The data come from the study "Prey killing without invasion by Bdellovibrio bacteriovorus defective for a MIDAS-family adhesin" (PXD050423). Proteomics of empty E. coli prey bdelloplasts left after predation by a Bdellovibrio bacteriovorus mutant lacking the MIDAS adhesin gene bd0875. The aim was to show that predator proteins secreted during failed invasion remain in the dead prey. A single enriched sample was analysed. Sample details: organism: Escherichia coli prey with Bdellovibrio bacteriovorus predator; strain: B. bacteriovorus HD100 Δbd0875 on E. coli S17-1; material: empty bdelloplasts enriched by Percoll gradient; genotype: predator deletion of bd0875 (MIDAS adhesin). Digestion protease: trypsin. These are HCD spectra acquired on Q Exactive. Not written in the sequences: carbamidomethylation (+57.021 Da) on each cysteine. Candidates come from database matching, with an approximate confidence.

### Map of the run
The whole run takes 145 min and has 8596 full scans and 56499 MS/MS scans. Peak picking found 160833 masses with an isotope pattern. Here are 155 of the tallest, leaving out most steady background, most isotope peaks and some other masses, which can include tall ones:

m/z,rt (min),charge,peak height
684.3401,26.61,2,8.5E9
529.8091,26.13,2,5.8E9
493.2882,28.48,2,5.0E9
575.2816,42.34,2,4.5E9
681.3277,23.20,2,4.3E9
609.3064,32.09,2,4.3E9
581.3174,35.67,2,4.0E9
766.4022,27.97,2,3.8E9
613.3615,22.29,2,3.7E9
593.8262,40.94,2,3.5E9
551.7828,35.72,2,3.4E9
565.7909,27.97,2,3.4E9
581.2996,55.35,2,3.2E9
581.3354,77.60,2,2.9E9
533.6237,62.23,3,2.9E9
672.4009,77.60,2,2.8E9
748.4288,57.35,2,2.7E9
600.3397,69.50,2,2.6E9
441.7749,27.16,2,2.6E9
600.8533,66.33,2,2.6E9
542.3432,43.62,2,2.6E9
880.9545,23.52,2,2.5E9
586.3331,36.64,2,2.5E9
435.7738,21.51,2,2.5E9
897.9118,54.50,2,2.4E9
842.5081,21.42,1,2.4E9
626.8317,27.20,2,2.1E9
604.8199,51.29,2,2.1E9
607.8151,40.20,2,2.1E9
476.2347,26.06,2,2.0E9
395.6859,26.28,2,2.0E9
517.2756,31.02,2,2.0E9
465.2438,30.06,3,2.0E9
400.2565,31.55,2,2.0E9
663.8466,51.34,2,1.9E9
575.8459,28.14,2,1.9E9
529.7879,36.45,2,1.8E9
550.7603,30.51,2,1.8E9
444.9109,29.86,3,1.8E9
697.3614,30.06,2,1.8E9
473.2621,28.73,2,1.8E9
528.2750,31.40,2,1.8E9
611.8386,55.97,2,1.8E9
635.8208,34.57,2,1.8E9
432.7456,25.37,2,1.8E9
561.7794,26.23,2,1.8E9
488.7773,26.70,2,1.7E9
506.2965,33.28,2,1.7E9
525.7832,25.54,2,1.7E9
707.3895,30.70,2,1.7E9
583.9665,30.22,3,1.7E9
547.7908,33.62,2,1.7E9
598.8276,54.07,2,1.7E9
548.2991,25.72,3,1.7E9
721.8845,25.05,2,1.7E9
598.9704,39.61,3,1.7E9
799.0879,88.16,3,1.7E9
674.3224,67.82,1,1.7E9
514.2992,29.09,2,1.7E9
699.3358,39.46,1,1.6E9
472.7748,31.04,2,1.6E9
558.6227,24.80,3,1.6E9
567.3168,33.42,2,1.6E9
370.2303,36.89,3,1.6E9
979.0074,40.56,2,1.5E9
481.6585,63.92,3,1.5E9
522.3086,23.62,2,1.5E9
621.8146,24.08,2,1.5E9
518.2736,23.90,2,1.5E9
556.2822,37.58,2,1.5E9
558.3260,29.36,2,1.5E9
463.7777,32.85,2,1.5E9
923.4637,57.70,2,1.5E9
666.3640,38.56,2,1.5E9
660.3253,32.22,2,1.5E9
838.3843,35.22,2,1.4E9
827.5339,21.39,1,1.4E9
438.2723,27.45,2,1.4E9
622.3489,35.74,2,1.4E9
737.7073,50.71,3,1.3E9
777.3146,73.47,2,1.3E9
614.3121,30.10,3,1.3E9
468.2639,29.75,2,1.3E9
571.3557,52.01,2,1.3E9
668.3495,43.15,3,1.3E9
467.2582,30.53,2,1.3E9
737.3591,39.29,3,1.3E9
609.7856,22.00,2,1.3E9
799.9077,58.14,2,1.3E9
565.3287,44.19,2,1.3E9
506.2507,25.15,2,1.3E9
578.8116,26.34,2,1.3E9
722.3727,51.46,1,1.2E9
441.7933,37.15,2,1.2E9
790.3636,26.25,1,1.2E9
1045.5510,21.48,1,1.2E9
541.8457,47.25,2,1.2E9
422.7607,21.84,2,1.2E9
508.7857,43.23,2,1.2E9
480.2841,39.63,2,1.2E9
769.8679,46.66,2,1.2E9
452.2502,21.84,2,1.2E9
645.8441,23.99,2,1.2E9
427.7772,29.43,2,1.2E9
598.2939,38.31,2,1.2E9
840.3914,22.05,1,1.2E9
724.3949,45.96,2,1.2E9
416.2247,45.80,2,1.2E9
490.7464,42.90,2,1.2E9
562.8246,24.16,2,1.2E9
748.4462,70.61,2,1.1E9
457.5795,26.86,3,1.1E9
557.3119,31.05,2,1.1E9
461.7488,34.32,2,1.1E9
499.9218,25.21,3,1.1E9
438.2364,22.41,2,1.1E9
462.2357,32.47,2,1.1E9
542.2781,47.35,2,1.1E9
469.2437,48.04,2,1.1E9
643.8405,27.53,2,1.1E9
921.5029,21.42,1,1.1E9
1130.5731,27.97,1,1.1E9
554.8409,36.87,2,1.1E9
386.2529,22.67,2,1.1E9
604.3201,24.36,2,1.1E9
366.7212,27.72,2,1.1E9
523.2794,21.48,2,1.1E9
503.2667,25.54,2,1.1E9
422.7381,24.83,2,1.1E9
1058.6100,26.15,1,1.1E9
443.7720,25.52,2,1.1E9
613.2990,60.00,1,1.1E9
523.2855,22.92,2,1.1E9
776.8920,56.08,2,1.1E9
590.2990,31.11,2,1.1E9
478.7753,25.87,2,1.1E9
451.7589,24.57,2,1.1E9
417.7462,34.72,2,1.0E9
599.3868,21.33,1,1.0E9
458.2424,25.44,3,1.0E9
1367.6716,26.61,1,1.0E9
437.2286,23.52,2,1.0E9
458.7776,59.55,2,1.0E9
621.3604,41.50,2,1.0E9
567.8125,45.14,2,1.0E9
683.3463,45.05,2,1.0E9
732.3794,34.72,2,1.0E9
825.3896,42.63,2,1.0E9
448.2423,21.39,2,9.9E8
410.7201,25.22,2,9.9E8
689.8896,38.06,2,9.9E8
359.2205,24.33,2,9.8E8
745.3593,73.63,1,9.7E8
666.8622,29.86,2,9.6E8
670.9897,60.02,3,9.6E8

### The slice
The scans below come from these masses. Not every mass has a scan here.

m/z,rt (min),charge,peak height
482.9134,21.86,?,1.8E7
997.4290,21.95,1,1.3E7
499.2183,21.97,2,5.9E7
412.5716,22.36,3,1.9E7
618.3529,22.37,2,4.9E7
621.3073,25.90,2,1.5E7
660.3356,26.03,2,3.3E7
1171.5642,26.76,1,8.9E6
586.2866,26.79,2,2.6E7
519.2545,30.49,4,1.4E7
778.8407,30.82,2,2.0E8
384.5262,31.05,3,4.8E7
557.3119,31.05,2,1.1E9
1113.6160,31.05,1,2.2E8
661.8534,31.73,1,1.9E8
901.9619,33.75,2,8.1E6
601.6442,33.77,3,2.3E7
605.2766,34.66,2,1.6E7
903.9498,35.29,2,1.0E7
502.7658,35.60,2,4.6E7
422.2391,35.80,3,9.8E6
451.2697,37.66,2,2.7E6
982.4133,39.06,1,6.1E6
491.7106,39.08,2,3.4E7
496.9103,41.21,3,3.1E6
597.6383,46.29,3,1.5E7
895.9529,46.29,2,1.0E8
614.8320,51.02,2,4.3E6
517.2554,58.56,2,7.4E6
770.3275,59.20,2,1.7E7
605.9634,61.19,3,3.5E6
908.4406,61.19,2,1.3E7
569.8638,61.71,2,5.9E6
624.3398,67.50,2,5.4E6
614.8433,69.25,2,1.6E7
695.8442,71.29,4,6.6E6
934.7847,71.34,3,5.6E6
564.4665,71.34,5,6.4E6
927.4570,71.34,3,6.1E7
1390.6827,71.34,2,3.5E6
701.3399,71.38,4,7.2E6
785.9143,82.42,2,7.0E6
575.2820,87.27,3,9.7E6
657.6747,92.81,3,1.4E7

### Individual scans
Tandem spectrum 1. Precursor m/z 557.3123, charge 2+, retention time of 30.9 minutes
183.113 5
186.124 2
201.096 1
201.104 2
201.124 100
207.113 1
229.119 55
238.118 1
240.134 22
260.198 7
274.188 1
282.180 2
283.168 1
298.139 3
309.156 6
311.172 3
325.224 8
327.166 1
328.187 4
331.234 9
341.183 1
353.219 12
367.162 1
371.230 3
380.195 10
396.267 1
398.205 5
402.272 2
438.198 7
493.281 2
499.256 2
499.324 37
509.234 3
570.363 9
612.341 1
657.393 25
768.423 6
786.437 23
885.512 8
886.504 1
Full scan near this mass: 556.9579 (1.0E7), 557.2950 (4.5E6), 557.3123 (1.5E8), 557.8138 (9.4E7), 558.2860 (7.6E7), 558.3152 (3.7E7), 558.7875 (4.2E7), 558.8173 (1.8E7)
Candidates:
- DLVESAPAALK [0.99]
Annotated peaks:
260.198  y2
331.234  y3
402.272  y4
499.324  y5
570.363  y6
657.393  y7
786.437  y8
885.512  y9
229.119  b2
328.187  b3
768.423  y8-H2O
201.124  a2
240.134  internal APA
311.172  internal APAA
327.166  internal SAPA
353.219  internal PAAL

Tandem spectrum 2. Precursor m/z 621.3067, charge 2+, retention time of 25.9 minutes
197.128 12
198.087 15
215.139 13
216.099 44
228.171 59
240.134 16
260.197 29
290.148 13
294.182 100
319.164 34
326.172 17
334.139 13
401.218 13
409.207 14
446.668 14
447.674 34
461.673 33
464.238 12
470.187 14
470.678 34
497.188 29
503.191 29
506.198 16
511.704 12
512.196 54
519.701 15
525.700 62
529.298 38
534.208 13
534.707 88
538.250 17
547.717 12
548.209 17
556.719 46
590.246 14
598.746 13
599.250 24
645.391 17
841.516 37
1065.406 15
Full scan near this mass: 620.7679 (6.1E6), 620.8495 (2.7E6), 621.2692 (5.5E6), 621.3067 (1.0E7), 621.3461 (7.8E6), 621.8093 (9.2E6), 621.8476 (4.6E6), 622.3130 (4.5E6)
Candidates:
- KEEGFIEDFK [0.65]
Annotated peaks:
294.182  y2
409.207  y3
538.250  y4
326.172  y5²⁺
240.134  b2-H2O

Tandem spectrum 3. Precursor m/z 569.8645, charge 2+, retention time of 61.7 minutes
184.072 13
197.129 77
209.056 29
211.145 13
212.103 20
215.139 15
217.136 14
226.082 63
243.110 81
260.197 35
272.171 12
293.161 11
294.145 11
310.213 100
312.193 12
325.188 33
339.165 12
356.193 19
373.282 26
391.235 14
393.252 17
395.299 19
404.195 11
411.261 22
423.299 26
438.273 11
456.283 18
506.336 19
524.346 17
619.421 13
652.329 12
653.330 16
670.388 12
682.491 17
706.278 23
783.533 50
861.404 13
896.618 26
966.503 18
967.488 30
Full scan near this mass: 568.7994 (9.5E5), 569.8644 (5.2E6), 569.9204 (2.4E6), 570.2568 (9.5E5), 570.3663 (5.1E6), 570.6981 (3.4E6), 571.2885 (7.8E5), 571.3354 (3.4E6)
Candidates:
- NQITLPVILK [0.99]
Annotated peaks:
260.197  y2
373.282  y3
682.491  y6
783.533  y7
896.618  y8
243.110  b2
356.193  b3
226.082  b2-NH3
339.165  b3-NH3
310.213  internal LPV
312.193  internal TLP
411.261  internal TLPV
423.299  internal LPVI
456.283  internal QITL

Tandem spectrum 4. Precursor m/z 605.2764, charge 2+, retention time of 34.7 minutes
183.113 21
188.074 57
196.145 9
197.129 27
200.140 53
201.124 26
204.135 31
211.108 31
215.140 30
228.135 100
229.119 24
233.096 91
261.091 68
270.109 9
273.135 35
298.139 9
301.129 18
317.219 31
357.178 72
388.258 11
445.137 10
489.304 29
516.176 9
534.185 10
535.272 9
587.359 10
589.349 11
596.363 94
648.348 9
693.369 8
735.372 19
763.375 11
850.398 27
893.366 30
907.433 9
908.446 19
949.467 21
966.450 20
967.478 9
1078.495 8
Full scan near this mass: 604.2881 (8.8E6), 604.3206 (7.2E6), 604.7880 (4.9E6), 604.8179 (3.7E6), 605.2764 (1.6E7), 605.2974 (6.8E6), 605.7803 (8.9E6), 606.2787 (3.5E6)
Candidates:
- MEVDMDTALGK [0.99]
Annotated peaks:
204.135  y2
317.219  y3
388.258  y4
489.304  y5
735.372  y7
850.398  y8
949.467  y9
261.091  b2
233.096  a2

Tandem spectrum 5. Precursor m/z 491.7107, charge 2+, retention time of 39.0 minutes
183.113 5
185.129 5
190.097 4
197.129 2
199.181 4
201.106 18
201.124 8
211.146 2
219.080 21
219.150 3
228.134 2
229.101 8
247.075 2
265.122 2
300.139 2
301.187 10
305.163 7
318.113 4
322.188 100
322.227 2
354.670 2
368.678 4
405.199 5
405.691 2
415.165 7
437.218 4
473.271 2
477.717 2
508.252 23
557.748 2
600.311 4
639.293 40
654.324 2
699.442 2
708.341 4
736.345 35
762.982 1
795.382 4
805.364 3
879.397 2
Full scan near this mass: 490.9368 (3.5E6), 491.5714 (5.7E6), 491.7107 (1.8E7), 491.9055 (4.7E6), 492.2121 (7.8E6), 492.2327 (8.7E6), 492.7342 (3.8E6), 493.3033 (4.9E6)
Candidates:
- DMPMADFR [0.99]
Annotated peaks:
322.188  y2
437.218  y3
508.252  y4
639.293  y5
736.345  y6
368.678  y6²⁺
247.075  b2
305.163  y2-NH3
219.080  a2
201.106  internal MP-CO
229.101  internal MP
300.139  internal PMA
318.113  internal MAD
415.165  internal PMAD

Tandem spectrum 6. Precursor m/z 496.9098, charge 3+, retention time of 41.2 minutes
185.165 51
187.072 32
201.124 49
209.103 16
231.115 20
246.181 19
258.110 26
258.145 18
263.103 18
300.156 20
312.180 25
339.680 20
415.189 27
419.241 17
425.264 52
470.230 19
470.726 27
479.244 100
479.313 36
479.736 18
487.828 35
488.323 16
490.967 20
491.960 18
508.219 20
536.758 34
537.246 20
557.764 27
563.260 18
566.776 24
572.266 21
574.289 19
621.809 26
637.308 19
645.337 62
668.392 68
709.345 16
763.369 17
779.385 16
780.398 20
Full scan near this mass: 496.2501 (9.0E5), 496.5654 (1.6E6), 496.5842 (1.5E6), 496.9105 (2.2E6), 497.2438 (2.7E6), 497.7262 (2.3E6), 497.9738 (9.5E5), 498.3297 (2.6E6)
Candidates:
- ADAVVVLENDLHR with a calcium ion in place of two protons (+37.947 Da); the site is not settled [0.90]
Annotated peaks:
312.180  y2
425.264  y3
566.776  y9²⁺
709.345  y12²⁺
187.072  b2
258.110  b3
668.392  b7
637.308  y5-NH3
557.764  y9-H2O²⁺

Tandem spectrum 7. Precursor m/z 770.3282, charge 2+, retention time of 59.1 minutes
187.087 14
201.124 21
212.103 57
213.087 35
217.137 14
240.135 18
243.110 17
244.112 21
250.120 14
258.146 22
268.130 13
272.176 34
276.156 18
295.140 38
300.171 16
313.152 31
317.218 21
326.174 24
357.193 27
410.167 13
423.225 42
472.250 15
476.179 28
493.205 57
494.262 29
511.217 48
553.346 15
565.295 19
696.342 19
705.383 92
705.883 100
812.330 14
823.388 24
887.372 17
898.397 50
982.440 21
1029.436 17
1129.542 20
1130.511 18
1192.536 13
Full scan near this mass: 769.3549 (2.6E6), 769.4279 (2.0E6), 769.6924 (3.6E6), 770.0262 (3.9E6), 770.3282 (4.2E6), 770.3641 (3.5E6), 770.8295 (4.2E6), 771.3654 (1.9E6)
Candidates:
- [Gln->pyro-Glu]-QSPNTMSDMAAFEK [0.99]
Annotated peaks:
276.156  y2
423.225  y3
494.262  y4
565.295  y5
696.342  y6
898.397  y8
1029.436  y9
410.167  b4
511.217  b5
258.146  y2-H2O
493.205  b5-H2O
268.130  a3
295.140  internal PNT-H2O
313.152  internal PNT

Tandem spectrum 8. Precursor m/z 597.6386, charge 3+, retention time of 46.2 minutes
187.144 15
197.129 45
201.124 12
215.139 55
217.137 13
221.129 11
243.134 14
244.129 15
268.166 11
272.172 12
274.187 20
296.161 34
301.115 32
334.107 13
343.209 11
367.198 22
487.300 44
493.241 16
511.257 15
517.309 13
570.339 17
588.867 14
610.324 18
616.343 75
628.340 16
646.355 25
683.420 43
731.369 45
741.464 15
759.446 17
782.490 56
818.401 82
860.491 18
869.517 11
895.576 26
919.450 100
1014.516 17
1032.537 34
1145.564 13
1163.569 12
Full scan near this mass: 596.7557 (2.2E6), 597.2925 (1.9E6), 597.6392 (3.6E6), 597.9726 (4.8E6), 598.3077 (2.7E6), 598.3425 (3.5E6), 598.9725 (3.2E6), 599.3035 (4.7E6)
Candidates:
- ELAASGVMLTSDENVVR [0.99]
Annotated peaks:
274.187  y2
487.300  y4
616.343  y5
731.369  y6
818.401  y7
919.450  y8
1032.537  y9
1163.569  y10
243.134  b2
1014.516  y9-H2O
1145.564  y10-H2O
296.161  b3-H2O
367.198  b4-H2O
511.257  b6-H2O
610.324  b7-H2O
215.139  a2
244.129  internal SGV
Probable co-eluting peptide: DGQIVLNIAPR, 2+, precursor 598.35. Ions: y2 272.172, b3 301.115, y3 343.209, y5 570.339, y6 683.420, y7 782.490, y8 895.576

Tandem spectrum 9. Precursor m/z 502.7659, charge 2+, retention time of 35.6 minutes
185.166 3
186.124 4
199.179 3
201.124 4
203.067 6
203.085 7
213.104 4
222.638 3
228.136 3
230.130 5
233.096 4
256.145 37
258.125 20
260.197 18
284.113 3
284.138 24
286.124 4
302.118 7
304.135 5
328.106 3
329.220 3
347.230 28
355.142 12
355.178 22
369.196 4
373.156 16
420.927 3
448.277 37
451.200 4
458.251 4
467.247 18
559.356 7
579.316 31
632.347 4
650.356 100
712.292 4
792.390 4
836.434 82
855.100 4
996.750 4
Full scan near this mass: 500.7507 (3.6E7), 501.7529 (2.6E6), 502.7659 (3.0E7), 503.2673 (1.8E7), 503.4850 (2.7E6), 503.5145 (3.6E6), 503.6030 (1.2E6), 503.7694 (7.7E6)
Candidates:
- APWAMTSLK [0.99]
Annotated peaks:
260.197  y2
347.230  y3
448.277  y4
579.316  y5
650.356  y6
836.434  y7
467.247  y8²⁺
355.178  b3
329.220  y3-H2O
632.347  y6-H2O
201.124  internal SL
203.085  internal AM
230.130  internal WA-CO
233.096  internal MT
256.145  internal PW-CO
258.125  internal WA
284.138  internal PW
286.124  internal AMT-H2O
304.135  internal AMT

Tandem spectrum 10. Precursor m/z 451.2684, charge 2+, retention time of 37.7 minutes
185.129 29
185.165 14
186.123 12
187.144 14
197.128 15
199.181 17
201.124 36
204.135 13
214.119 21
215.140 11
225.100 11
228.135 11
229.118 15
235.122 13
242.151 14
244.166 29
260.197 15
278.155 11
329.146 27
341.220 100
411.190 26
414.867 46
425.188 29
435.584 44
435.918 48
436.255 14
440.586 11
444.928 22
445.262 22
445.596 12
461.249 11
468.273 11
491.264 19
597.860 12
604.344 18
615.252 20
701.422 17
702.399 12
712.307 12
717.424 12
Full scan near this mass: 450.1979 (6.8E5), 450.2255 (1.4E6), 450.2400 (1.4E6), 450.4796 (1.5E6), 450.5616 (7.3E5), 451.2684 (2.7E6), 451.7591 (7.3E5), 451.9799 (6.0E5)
Candidates: no confident match

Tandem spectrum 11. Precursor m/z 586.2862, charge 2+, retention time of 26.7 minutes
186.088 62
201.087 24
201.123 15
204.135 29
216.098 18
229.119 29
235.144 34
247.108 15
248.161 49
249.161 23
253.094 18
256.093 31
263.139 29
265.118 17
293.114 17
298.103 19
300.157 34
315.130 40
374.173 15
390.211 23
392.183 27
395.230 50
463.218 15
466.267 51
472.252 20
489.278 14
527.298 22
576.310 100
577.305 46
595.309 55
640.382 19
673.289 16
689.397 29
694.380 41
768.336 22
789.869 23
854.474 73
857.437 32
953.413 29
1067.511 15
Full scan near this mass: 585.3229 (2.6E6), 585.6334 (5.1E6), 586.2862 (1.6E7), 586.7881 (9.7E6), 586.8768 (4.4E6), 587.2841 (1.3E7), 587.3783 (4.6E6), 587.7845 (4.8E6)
Candidates:
- NAEYVEAFTK [0.99]
Annotated peaks:
248.161  y2
395.230  y3
466.267  y4
595.309  y5
694.380  y6
857.437  y7
186.088  b2
315.130  b3
577.305  y5-H2O
298.103  b3-NH3
300.157  internal VEA
374.173  internal EYV-H2O
392.183  internal EYV
463.218  internal AEYV

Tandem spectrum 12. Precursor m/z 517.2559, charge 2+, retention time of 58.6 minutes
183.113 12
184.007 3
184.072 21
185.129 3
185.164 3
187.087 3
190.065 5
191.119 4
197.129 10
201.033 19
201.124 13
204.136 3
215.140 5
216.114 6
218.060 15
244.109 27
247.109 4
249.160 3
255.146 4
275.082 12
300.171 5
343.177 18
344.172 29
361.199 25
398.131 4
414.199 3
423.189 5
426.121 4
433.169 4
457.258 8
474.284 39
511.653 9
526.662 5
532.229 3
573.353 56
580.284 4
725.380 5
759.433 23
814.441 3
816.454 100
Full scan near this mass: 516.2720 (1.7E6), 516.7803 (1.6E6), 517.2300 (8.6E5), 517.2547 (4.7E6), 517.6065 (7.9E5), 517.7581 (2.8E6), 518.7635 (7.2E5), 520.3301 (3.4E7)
Candidates:
- GCGWVIWR [0.99]
Annotated peaks:
361.199  y2
474.284  y3
573.353  y4
759.433  y5
816.454  y6
218.060  b2
275.082  b3
344.172  y2-NH3
457.258  y3-NH3
190.065  a2
216.114  internal GW-CO
244.109  internal GW
300.171  internal IW
343.177  internal GWV

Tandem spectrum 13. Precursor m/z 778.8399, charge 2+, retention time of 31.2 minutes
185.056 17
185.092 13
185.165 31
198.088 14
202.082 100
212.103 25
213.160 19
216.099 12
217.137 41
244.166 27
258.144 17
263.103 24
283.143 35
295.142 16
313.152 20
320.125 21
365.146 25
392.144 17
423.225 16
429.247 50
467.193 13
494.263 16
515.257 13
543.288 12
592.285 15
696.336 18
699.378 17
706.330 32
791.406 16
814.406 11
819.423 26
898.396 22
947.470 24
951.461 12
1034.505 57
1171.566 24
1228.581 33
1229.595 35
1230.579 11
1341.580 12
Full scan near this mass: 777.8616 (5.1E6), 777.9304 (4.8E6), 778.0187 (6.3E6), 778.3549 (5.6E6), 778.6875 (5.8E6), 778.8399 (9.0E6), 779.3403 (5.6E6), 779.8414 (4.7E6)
Relative to scan 7, the neutral mass is about 17.02 Da heavier. Recurring here: that scan's y3, y4, y6 and y8.
Candidates:
- QSPNTMSDMAAFEK [0.90]
Annotated peaks:
423.225  y3
494.263  y4
696.336  y6
898.396  y8
1341.580  y12
216.099  b2
313.152  b3
258.144  y2-H2O
198.088  b2-H2O
295.142  b3-H2O

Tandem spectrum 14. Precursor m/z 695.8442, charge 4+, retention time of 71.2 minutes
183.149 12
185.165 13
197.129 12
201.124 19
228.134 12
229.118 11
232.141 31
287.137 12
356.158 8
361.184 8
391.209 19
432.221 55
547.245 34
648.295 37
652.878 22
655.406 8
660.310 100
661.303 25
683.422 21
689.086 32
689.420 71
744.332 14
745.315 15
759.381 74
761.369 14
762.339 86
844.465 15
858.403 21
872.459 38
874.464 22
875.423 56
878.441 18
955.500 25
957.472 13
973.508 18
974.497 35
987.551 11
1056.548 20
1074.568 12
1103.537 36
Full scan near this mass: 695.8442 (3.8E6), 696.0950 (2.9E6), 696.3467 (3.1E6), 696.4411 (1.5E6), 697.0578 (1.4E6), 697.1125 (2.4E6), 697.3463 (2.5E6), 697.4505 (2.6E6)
Candidates:
- AYRPGDVLTTMSGQTVEVLNTDAEGR [0.99]
Annotated peaks:
232.141  y2
361.184  y3
432.221  y4
547.245  y5
648.295  y6
762.339  y7
875.423  y8
974.497  y9
1103.537  y10
391.209  b3
660.310  b6
759.381  b7
872.459  b8
973.508  b9
1074.568  b10
744.332  y7-H2O
745.315  y7-NH3
858.403  y8-NH3
957.472  y9-NH3
955.500  b9-H2O
1056.548  b10-H2O
844.465  a8
201.124  internal TV
228.134  internal LN
229.118  internal VE
287.137  internal GQT

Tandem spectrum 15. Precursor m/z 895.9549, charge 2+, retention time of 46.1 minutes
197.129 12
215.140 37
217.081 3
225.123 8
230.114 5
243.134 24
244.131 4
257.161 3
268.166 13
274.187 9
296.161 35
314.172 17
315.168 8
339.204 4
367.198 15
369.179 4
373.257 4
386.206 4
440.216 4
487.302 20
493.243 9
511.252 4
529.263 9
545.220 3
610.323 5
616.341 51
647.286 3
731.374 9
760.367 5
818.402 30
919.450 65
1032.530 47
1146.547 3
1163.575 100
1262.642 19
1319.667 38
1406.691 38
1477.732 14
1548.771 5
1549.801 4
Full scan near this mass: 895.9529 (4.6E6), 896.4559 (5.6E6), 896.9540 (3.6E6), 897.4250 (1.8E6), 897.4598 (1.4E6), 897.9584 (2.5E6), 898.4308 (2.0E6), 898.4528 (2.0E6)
Same neutral mass as scan 8, at another charge and at about the same time. The peaks in common include scan 8's y2, y4, y5, y6, y7, y8, y9 and y10.
Candidates:
- ELAASGVMLTSDENVVR [0.99]
Annotated peaks:
274.187  y2
373.257  y3
487.302  y4
616.341  y5
731.374  y6
818.402  y7
919.450  y8
1032.530  y9
1163.575  y10
1262.642  y11
1319.667  y12
1406.691  y13
1477.732  y14
1548.771  y15
243.134  b2
314.172  b3
529.263  b6
257.161  y2-NH3
1146.547  y10-NH3
225.123  b2-H2O
296.161  b3-H2O
367.198  b4-H2O
511.252  b6-H2O
610.323  b7-H2O
215.140  a2
230.114  internal AAS
244.131  internal SGV
315.168  internal ASGV

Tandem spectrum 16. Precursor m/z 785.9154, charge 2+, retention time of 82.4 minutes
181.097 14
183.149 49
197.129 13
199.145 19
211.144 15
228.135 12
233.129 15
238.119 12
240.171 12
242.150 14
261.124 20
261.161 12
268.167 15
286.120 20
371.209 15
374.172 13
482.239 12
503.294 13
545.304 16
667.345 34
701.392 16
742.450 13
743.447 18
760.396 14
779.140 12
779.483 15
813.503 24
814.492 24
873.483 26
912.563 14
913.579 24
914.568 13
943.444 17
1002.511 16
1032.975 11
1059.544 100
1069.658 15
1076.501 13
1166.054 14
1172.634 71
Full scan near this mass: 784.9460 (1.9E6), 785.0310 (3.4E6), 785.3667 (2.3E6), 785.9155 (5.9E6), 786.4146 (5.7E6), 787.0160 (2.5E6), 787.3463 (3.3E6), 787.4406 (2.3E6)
Candidates:
- MGPILGELQELSQR [0.99]
Annotated peaks:
503.294  y4
760.396  y6
873.483  y7
1002.511  y8
1059.544  y9
1172.634  y10
286.120  b3
268.167  internal GPI

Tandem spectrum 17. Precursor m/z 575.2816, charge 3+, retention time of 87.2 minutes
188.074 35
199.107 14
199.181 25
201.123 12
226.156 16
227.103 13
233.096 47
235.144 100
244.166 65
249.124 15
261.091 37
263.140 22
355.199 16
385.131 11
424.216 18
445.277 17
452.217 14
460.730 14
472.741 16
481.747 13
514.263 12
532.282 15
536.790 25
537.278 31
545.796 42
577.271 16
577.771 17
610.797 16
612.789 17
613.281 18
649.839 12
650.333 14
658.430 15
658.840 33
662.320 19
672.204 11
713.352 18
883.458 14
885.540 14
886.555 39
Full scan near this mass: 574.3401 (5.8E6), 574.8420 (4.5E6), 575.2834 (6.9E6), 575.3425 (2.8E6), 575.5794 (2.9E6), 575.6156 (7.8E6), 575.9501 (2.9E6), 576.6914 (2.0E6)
Candidates:
- MEFPEPVISIAVEPK, carrying a calcium ion in place of two protons (+37.947 Da) at an undetermined site [0.40]
Annotated peaks:
244.166  y2
658.840  y12²⁺
261.091  b2
672.204  b5
226.156  y2-H2O
355.199  y3-H2O
649.839  y12-H2O²⁺
650.333  y12-NH3²⁺
233.096  a2

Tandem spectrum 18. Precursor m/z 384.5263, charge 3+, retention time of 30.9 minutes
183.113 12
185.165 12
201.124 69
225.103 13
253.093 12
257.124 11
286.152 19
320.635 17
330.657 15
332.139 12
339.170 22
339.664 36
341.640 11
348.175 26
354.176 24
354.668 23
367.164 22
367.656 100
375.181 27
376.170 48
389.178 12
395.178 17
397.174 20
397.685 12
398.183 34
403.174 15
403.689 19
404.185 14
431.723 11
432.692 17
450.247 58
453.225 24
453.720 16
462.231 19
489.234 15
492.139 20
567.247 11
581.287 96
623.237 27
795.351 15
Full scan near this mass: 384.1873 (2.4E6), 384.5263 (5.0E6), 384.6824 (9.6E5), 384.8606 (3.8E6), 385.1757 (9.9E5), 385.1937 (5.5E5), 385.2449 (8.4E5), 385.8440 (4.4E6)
Candidates:
- DLVESAPAALK with a calcium ion in place of two protons (+37.947 Da) (unlocalised) [0.30]
Annotated peaks:
462.231  y9²⁺
403.689  y8-H2O²⁺
404.185  y8-NH3²⁺
453.225  y9-H2O²⁺
453.720  y9-NH3²⁺
201.124  a2

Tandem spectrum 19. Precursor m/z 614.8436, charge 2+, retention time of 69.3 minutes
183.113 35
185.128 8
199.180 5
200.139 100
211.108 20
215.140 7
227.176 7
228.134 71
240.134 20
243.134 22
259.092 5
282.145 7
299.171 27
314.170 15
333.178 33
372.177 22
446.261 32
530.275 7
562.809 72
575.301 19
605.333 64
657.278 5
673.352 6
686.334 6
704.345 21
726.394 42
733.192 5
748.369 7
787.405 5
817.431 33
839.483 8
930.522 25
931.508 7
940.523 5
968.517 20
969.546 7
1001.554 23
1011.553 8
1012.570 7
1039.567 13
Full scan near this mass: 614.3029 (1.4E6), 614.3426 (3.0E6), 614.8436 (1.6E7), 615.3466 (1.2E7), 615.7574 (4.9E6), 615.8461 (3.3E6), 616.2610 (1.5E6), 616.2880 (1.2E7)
Candidates:
- NLALLEELGEK [0.99]
Annotated peaks:
333.178  y3
446.261  y4
575.301  y5
704.345  y6
817.431  y7
930.522  y8
1001.554  y9
228.134  b2
299.171  b3
686.334  y6-H2O
211.108  b2-NH3
282.145  b3-NH3
200.139  a2
185.128  internal LA
199.180  internal LL-CO
215.140  internal LE-CO
227.176  internal LL
243.134  internal LE
259.092  internal EE
372.177  internal LEE

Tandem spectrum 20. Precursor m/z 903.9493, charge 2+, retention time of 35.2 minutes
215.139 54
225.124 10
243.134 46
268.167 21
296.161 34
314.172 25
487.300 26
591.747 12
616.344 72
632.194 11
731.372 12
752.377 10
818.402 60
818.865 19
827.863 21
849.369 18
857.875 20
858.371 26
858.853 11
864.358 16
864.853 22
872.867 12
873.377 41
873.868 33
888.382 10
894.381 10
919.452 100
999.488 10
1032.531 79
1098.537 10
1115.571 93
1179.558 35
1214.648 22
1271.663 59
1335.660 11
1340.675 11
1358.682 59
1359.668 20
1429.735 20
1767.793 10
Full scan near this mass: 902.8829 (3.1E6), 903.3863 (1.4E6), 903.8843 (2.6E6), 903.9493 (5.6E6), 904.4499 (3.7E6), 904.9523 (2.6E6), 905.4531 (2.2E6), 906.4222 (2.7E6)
Compared with scan 15, this peptide measures about 15.99 Da heavier. The peaks in common include scan 15's b2, b3, y4, y5, y6, y7, y8 and y9. Shifted by that mass: scan 15's y12 to 1335.660.
Candidates:
- ELAASGVM[Oxidation]LTSDENVVR [0.99]
Annotated peaks:
487.300  y4
616.344  y5
731.372  y6
818.402  y7
919.452  y8
1032.531  y9
1335.660  y12
243.134  b2
314.172  b3
1115.571  y10-CH4SO
1214.648  y11-CH4SO
1271.663  y12-CH4SO
1429.735  y14-CH4SO
225.124  b2-H2O
296.161  b3-H2O
215.139  a2

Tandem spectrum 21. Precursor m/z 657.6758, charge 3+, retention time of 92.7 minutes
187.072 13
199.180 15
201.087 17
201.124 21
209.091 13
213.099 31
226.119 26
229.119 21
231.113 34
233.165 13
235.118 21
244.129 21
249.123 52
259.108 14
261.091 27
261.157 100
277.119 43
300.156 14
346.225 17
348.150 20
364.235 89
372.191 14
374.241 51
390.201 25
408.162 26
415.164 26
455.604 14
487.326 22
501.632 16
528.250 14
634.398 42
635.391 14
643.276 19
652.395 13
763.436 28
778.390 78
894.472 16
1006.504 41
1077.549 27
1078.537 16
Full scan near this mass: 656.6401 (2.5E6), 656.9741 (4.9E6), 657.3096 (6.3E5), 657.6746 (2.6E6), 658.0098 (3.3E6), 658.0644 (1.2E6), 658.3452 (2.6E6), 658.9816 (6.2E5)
Candidates:
- IIHPMGEIDAMEFLINK [0.99]
Annotated peaks:
261.157  y2
374.241  y3
487.326  y4
634.398  y5
763.436  y6
894.472  y7
364.235  b3
778.390  b7
1006.504  b9
1077.549  b10
244.129  y2-NH3
346.225  b3-H2O
199.180  a2
187.072  internal GE
201.124  internal ID-CO
229.119  internal ID
235.118  internal HP
249.123  internal EF-CO
259.108  internal EF-H2O
261.091  internal ME
277.119  internal EF
300.156  internal GEI
372.191  internal EFL-H2O
390.201  internal EFL
408.162  internal MEF
415.164  internal PMGE
528.250  internal PMGEI
643.276  internal PMGEID

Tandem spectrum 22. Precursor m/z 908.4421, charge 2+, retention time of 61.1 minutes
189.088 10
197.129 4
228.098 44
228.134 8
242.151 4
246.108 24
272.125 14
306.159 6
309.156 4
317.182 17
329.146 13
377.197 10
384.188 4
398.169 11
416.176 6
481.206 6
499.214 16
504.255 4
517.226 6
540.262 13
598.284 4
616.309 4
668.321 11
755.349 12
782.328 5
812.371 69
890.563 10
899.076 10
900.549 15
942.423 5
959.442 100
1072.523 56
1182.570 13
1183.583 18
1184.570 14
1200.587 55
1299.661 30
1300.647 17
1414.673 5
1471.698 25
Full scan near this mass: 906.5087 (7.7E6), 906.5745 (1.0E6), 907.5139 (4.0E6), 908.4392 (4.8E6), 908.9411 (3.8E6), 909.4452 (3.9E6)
Candidates:
- TSGVGDVQLFGSQYAMR [0.99]
Annotated peaks:
306.159  y2
377.197  y3
540.262  y4
668.321  y5
755.349  y6
812.371  y7
959.442  y8
1072.523  y9
1200.587  y10
1299.661  y11
1414.673  y12
1471.698  y13
189.088  b2
246.108  b3
517.226  b6
942.423  y8-NH3
1182.570  y10-H2O
228.098  b3-H2O
384.188  b5-H2O
499.214  b6-H2O
598.284  b7-H2O
228.134  internal VQ
242.151  internal QL
272.125  internal VGD
329.146  internal GVGD
1183.583  y10-H2O isotope

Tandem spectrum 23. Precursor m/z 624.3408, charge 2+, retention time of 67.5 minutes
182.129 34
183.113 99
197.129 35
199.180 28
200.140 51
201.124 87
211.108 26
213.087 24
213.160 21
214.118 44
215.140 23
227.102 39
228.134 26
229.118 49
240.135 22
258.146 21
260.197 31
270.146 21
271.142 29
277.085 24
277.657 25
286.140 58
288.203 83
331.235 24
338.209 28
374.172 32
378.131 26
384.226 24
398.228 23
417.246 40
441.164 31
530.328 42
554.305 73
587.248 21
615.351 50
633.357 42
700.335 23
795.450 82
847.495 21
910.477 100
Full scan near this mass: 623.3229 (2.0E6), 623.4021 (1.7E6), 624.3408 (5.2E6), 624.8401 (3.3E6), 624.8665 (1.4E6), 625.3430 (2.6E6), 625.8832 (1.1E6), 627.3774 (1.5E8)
Candidates:
- [Gln->pyro-Glu]-QLIDGIAHELR [0.99]
Annotated peaks:
288.203  y2
417.246  y3
554.305  y4
795.450  y7
398.228  y7²⁺
910.477  y8
338.209  b3
197.129  a2
286.140  internal IDG

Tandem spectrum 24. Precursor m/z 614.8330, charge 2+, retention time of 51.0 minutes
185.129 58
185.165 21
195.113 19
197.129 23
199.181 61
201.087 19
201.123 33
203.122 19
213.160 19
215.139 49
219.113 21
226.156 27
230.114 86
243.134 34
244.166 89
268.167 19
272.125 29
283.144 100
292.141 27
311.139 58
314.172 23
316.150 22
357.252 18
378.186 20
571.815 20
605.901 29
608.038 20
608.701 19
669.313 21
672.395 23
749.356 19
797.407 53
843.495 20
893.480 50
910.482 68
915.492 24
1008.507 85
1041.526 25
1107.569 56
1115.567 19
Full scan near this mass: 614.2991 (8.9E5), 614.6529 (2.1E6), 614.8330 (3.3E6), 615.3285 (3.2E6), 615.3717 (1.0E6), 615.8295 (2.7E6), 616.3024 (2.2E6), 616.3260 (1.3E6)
Candidates:
- IAEGWSVELPK [0.99]
Annotated peaks:
244.166  y2
357.252  y3
672.395  y6
915.492  y8
1115.567  y10
185.129  b2
314.172  b3
226.156  y2-H2O

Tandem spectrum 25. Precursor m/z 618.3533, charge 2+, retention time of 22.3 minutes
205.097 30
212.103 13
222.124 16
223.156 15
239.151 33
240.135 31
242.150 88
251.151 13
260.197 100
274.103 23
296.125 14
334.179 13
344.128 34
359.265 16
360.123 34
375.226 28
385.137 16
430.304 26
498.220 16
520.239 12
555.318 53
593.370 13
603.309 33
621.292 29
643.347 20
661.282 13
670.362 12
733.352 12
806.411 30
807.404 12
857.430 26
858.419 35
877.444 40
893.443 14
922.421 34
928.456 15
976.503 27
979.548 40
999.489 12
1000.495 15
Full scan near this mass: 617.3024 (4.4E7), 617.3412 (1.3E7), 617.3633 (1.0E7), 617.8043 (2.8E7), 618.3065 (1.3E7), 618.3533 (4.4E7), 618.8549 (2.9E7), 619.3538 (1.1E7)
Candidates:
- KQTGDLYAVLK [0.99]
Annotated peaks:
260.197  y2
359.265  y3
430.304  y4
593.370  y5
979.548  y9
643.347  b6
806.411  b7
877.444  b8
976.503  b9
239.151  b2-H2O
240.135  b2-NH3
274.103  internal TGD
334.179  internal YAV

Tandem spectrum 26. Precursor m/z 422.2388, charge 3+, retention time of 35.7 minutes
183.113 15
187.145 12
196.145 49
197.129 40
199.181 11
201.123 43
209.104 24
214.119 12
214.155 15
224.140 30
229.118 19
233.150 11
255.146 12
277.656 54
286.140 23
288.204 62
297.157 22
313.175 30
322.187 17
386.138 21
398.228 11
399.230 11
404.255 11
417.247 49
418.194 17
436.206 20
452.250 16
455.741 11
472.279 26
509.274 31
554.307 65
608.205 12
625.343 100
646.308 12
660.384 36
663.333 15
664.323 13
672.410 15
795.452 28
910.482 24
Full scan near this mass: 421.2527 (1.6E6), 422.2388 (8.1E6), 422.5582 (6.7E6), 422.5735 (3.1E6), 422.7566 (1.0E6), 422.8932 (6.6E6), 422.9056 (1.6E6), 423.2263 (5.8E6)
Against scan 23, the neutral mass is about 17.03 Da heavier. The peaks in common include scan 23's y2, y3, y4, y7, y7²⁺ and y8.
Candidates:
- QLIDGIAHELR [0.99]
Annotated peaks:
288.204  y2
417.247  y3
554.307  y4
277.656  y4²⁺
625.343  y5
313.175  y5²⁺
795.452  y7
398.228  y7²⁺
910.482  y8
455.741  y8²⁺
224.140  b2-H2O
452.250  b4-H2O
509.274  b5-H2O
214.155  a2
201.123  internal ID-CO
209.104  internal AH
229.118  internal ID
286.140  internal IDG
322.187  internal IAH

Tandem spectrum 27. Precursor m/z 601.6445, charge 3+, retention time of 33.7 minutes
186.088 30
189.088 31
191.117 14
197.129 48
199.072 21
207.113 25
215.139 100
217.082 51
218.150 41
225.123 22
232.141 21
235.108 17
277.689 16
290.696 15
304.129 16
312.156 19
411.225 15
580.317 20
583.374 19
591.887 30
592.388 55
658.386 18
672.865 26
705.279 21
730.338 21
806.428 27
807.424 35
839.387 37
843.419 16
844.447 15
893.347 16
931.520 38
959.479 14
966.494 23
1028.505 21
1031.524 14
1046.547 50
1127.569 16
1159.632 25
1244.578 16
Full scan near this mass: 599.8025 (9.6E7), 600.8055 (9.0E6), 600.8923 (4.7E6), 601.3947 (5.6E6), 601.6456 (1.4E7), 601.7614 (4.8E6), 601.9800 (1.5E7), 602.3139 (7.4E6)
Candidates:
- ELSEGQIDTLRDEVAK [0.90]
Annotated peaks:
218.150  y2
931.520  y8
1046.547  y9
1159.632  y10
580.317  y10²⁺
672.865  y12²⁺
225.123  b2-H2O
312.156  b3-H2O
215.139  a2

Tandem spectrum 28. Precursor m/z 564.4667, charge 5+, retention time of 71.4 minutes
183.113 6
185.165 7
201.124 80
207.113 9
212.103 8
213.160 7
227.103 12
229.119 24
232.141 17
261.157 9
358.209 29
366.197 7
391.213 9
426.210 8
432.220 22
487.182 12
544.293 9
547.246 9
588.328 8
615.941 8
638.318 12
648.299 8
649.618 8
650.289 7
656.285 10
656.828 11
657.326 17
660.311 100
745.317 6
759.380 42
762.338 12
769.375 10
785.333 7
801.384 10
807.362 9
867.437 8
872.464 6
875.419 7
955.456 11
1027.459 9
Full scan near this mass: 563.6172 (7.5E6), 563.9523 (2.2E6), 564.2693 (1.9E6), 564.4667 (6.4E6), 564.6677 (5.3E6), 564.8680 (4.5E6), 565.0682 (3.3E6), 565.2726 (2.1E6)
Candidates:
- AYRPGDVLTTMSGQTVEVLNTDAEGR plus a calcium ion in place of two protons (+37.947 Da), site not determined [0.40]
Annotated peaks:
232.141  y2
432.220  y4
547.246  y5
648.299  y6
762.338  y7
875.419  y8
807.362  y15²⁺
391.213  b3
660.311  b6
759.380  b7
872.464  b8
745.317  y7-NH3
207.113  a2
183.113  internal TV-H2O
185.165  internal VL-CO
201.124  internal TV
213.160  internal VL
426.210  internal RPGD

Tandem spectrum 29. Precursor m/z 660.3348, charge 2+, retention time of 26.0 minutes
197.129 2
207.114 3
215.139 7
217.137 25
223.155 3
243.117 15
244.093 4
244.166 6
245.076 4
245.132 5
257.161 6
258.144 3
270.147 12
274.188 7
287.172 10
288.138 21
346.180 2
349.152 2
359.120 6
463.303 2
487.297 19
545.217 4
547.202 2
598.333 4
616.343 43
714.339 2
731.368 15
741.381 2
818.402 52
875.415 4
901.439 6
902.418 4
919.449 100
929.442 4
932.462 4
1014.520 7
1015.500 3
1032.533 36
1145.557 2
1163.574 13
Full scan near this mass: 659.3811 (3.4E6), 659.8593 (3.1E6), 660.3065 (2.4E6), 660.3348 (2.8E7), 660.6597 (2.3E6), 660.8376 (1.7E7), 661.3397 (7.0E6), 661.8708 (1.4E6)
Against scan 8, the neutral mass is about 471.24 Da lighter. The peaks in common include that scan's y2, y4, y5, y6, y7, y8, y9 and y10.
Candidates:
- GVMLTSDENVVR [0.99]
Annotated peaks:
274.188  y2
487.297  y4
616.343  y5
731.368  y6
818.402  y7
919.449  y8
1032.533  y9
1163.574  y10
288.138  b3
1145.557  b11
257.161  y2-NH3
598.333  y5-H2O
714.339  y6-NH3
901.439  y8-H2O
902.418  y8-NH3
1014.520  y9-H2O
1015.500  y9-NH3
197.129  internal LT-H2O
215.139  internal LT
217.137  internal ML-CO
244.093  internal EN
245.076  internal DE
245.132  internal ML
346.180  internal MLT
359.120  internal DEN

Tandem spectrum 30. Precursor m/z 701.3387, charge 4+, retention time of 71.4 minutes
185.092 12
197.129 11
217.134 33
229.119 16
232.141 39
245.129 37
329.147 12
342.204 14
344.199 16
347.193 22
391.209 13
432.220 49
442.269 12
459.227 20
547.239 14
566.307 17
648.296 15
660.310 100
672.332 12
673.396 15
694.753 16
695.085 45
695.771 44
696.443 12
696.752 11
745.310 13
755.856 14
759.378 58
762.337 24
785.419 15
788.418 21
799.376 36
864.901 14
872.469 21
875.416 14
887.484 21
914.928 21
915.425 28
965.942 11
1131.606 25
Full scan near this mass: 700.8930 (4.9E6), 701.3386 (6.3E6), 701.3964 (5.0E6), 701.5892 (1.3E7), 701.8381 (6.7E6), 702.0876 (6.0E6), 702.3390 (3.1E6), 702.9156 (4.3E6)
Against scan 14, the neutral mass is about 21.98 Da heavier. The peaks in common include scan 14's b7, b8, y2, y4, y5, y6, y7 and y8.
Candidates:
- AYRPGDVLTTMSGQTVEVLNTDAEGR with a sodium ion in place of a proton (+21.982 Da) (unlocalised) [0.90]
Annotated peaks:
232.141  y2
432.220  y4
547.239  y5
648.296  y6
762.337  y7
875.416  y8
755.856  y14²⁺
799.376  y15²⁺
864.901  y16²⁺
915.425  y17²⁺
965.942  y18²⁺
391.209  b3
660.310  b6
759.378  b7
872.469  b8
914.928  b17²⁺
745.310  y7-NH3

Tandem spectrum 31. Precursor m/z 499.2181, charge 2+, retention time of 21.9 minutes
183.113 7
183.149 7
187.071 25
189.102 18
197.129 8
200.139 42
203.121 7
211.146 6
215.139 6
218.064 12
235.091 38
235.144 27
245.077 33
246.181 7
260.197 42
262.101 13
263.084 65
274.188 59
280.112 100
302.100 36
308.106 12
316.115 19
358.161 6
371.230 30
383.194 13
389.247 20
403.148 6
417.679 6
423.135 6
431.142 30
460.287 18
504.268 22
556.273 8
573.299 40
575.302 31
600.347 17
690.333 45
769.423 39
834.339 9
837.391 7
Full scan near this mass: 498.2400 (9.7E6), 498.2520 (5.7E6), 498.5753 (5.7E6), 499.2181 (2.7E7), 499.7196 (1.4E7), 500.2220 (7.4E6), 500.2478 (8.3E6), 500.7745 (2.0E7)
Candidates:
- CFDADELK [0.99]
Annotated peaks:
260.197  y2
389.247  y3
504.268  y4
575.302  y5
690.333  y6
837.391  y7
308.106  b2
423.135  b3
371.230  y3-H2O
280.112  a2
302.100  internal DAD
316.115  internal ADE
358.161  internal DEL
431.142  internal DADE

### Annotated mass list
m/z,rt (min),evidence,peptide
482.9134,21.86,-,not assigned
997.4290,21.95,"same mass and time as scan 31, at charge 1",CFDADELK
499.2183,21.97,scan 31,CFDADELK
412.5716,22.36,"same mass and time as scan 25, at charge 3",KQTGDLYAVLK
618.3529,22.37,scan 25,KQTGDLYAVLK
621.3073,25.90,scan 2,KEEGFIEDFK (uncertain)
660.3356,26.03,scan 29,GVMLTSDENVVR
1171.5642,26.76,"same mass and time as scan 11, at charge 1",NAEYVEAFTK
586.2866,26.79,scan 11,NAEYVEAFTK
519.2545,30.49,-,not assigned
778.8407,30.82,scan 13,QSPNTMSDMAAFEK
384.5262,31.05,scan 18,"DLVESAPAALK plus a calcium ion in place of two protons (+37.947 Da), site not determined (only a guess)"
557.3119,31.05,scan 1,DLVESAPAALK
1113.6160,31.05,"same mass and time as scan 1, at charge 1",DLVESAPAALK
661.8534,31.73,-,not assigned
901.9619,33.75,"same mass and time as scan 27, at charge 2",ELSEGQIDTLRDEVAK
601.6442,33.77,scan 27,ELSEGQIDTLRDEVAK
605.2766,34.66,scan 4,MEVDMDTALGK
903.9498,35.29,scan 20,ELAASGVM[Oxidation]LTSDENVVR
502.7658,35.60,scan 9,APWAMTSLK
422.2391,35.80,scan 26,QLIDGIAHELR
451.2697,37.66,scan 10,not assigned
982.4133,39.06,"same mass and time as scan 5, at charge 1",DMPMADFR
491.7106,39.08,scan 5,DMPMADFR
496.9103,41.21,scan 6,ADAVVVLENDLHR with a calcium ion in place of two protons (+37.947 Da) (unlocalised)
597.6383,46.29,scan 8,ELAASGVMLTSDENVVR
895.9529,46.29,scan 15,ELAASGVMLTSDENVVR
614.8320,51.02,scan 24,IAEGWSVELPK
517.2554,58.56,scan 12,GCGWVIWR
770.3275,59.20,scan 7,[Gln->pyro-Glu]-QSPNTMSDMAAFEK
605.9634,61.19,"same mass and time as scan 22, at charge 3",TSGVGDVQLFGSQYAMR
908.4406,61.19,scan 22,TSGVGDVQLFGSQYAMR
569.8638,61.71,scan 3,NQITLPVILK
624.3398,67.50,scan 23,[Gln->pyro-Glu]-QLIDGIAHELR
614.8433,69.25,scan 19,NLALLEELGEK
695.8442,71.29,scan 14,AYRPGDVLTTMSGQTVEVLNTDAEGR
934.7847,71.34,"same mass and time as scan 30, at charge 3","AYRPGDVLTTMSGQTVEVLNTDAEGR plus a sodium ion in place of a proton (+21.982 Da), site not determined"
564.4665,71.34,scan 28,AYRPGDVLTTMSGQTVEVLNTDAEGR with a calcium ion in place of two protons (+37.947 Da) (unlocalised) (only a guess)
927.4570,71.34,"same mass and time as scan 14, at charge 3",AYRPGDVLTTMSGQTVEVLNTDAEGR
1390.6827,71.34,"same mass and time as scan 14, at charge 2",AYRPGDVLTTMSGQTVEVLNTDAEGR
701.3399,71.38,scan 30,AYRPGDVLTTMSGQTVEVLNTDAEGR with a sodium ion in place of a proton (+21.982 Da); the site is not settled
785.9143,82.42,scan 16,MGPILGELQELSQR
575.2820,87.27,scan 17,"MEFPEPVISIAVEPK, carrying a calcium ion in place of two protons (+37.947 Da) at an undetermined site (only a guess)"
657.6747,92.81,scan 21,IIHPMGEIDAMEFLINK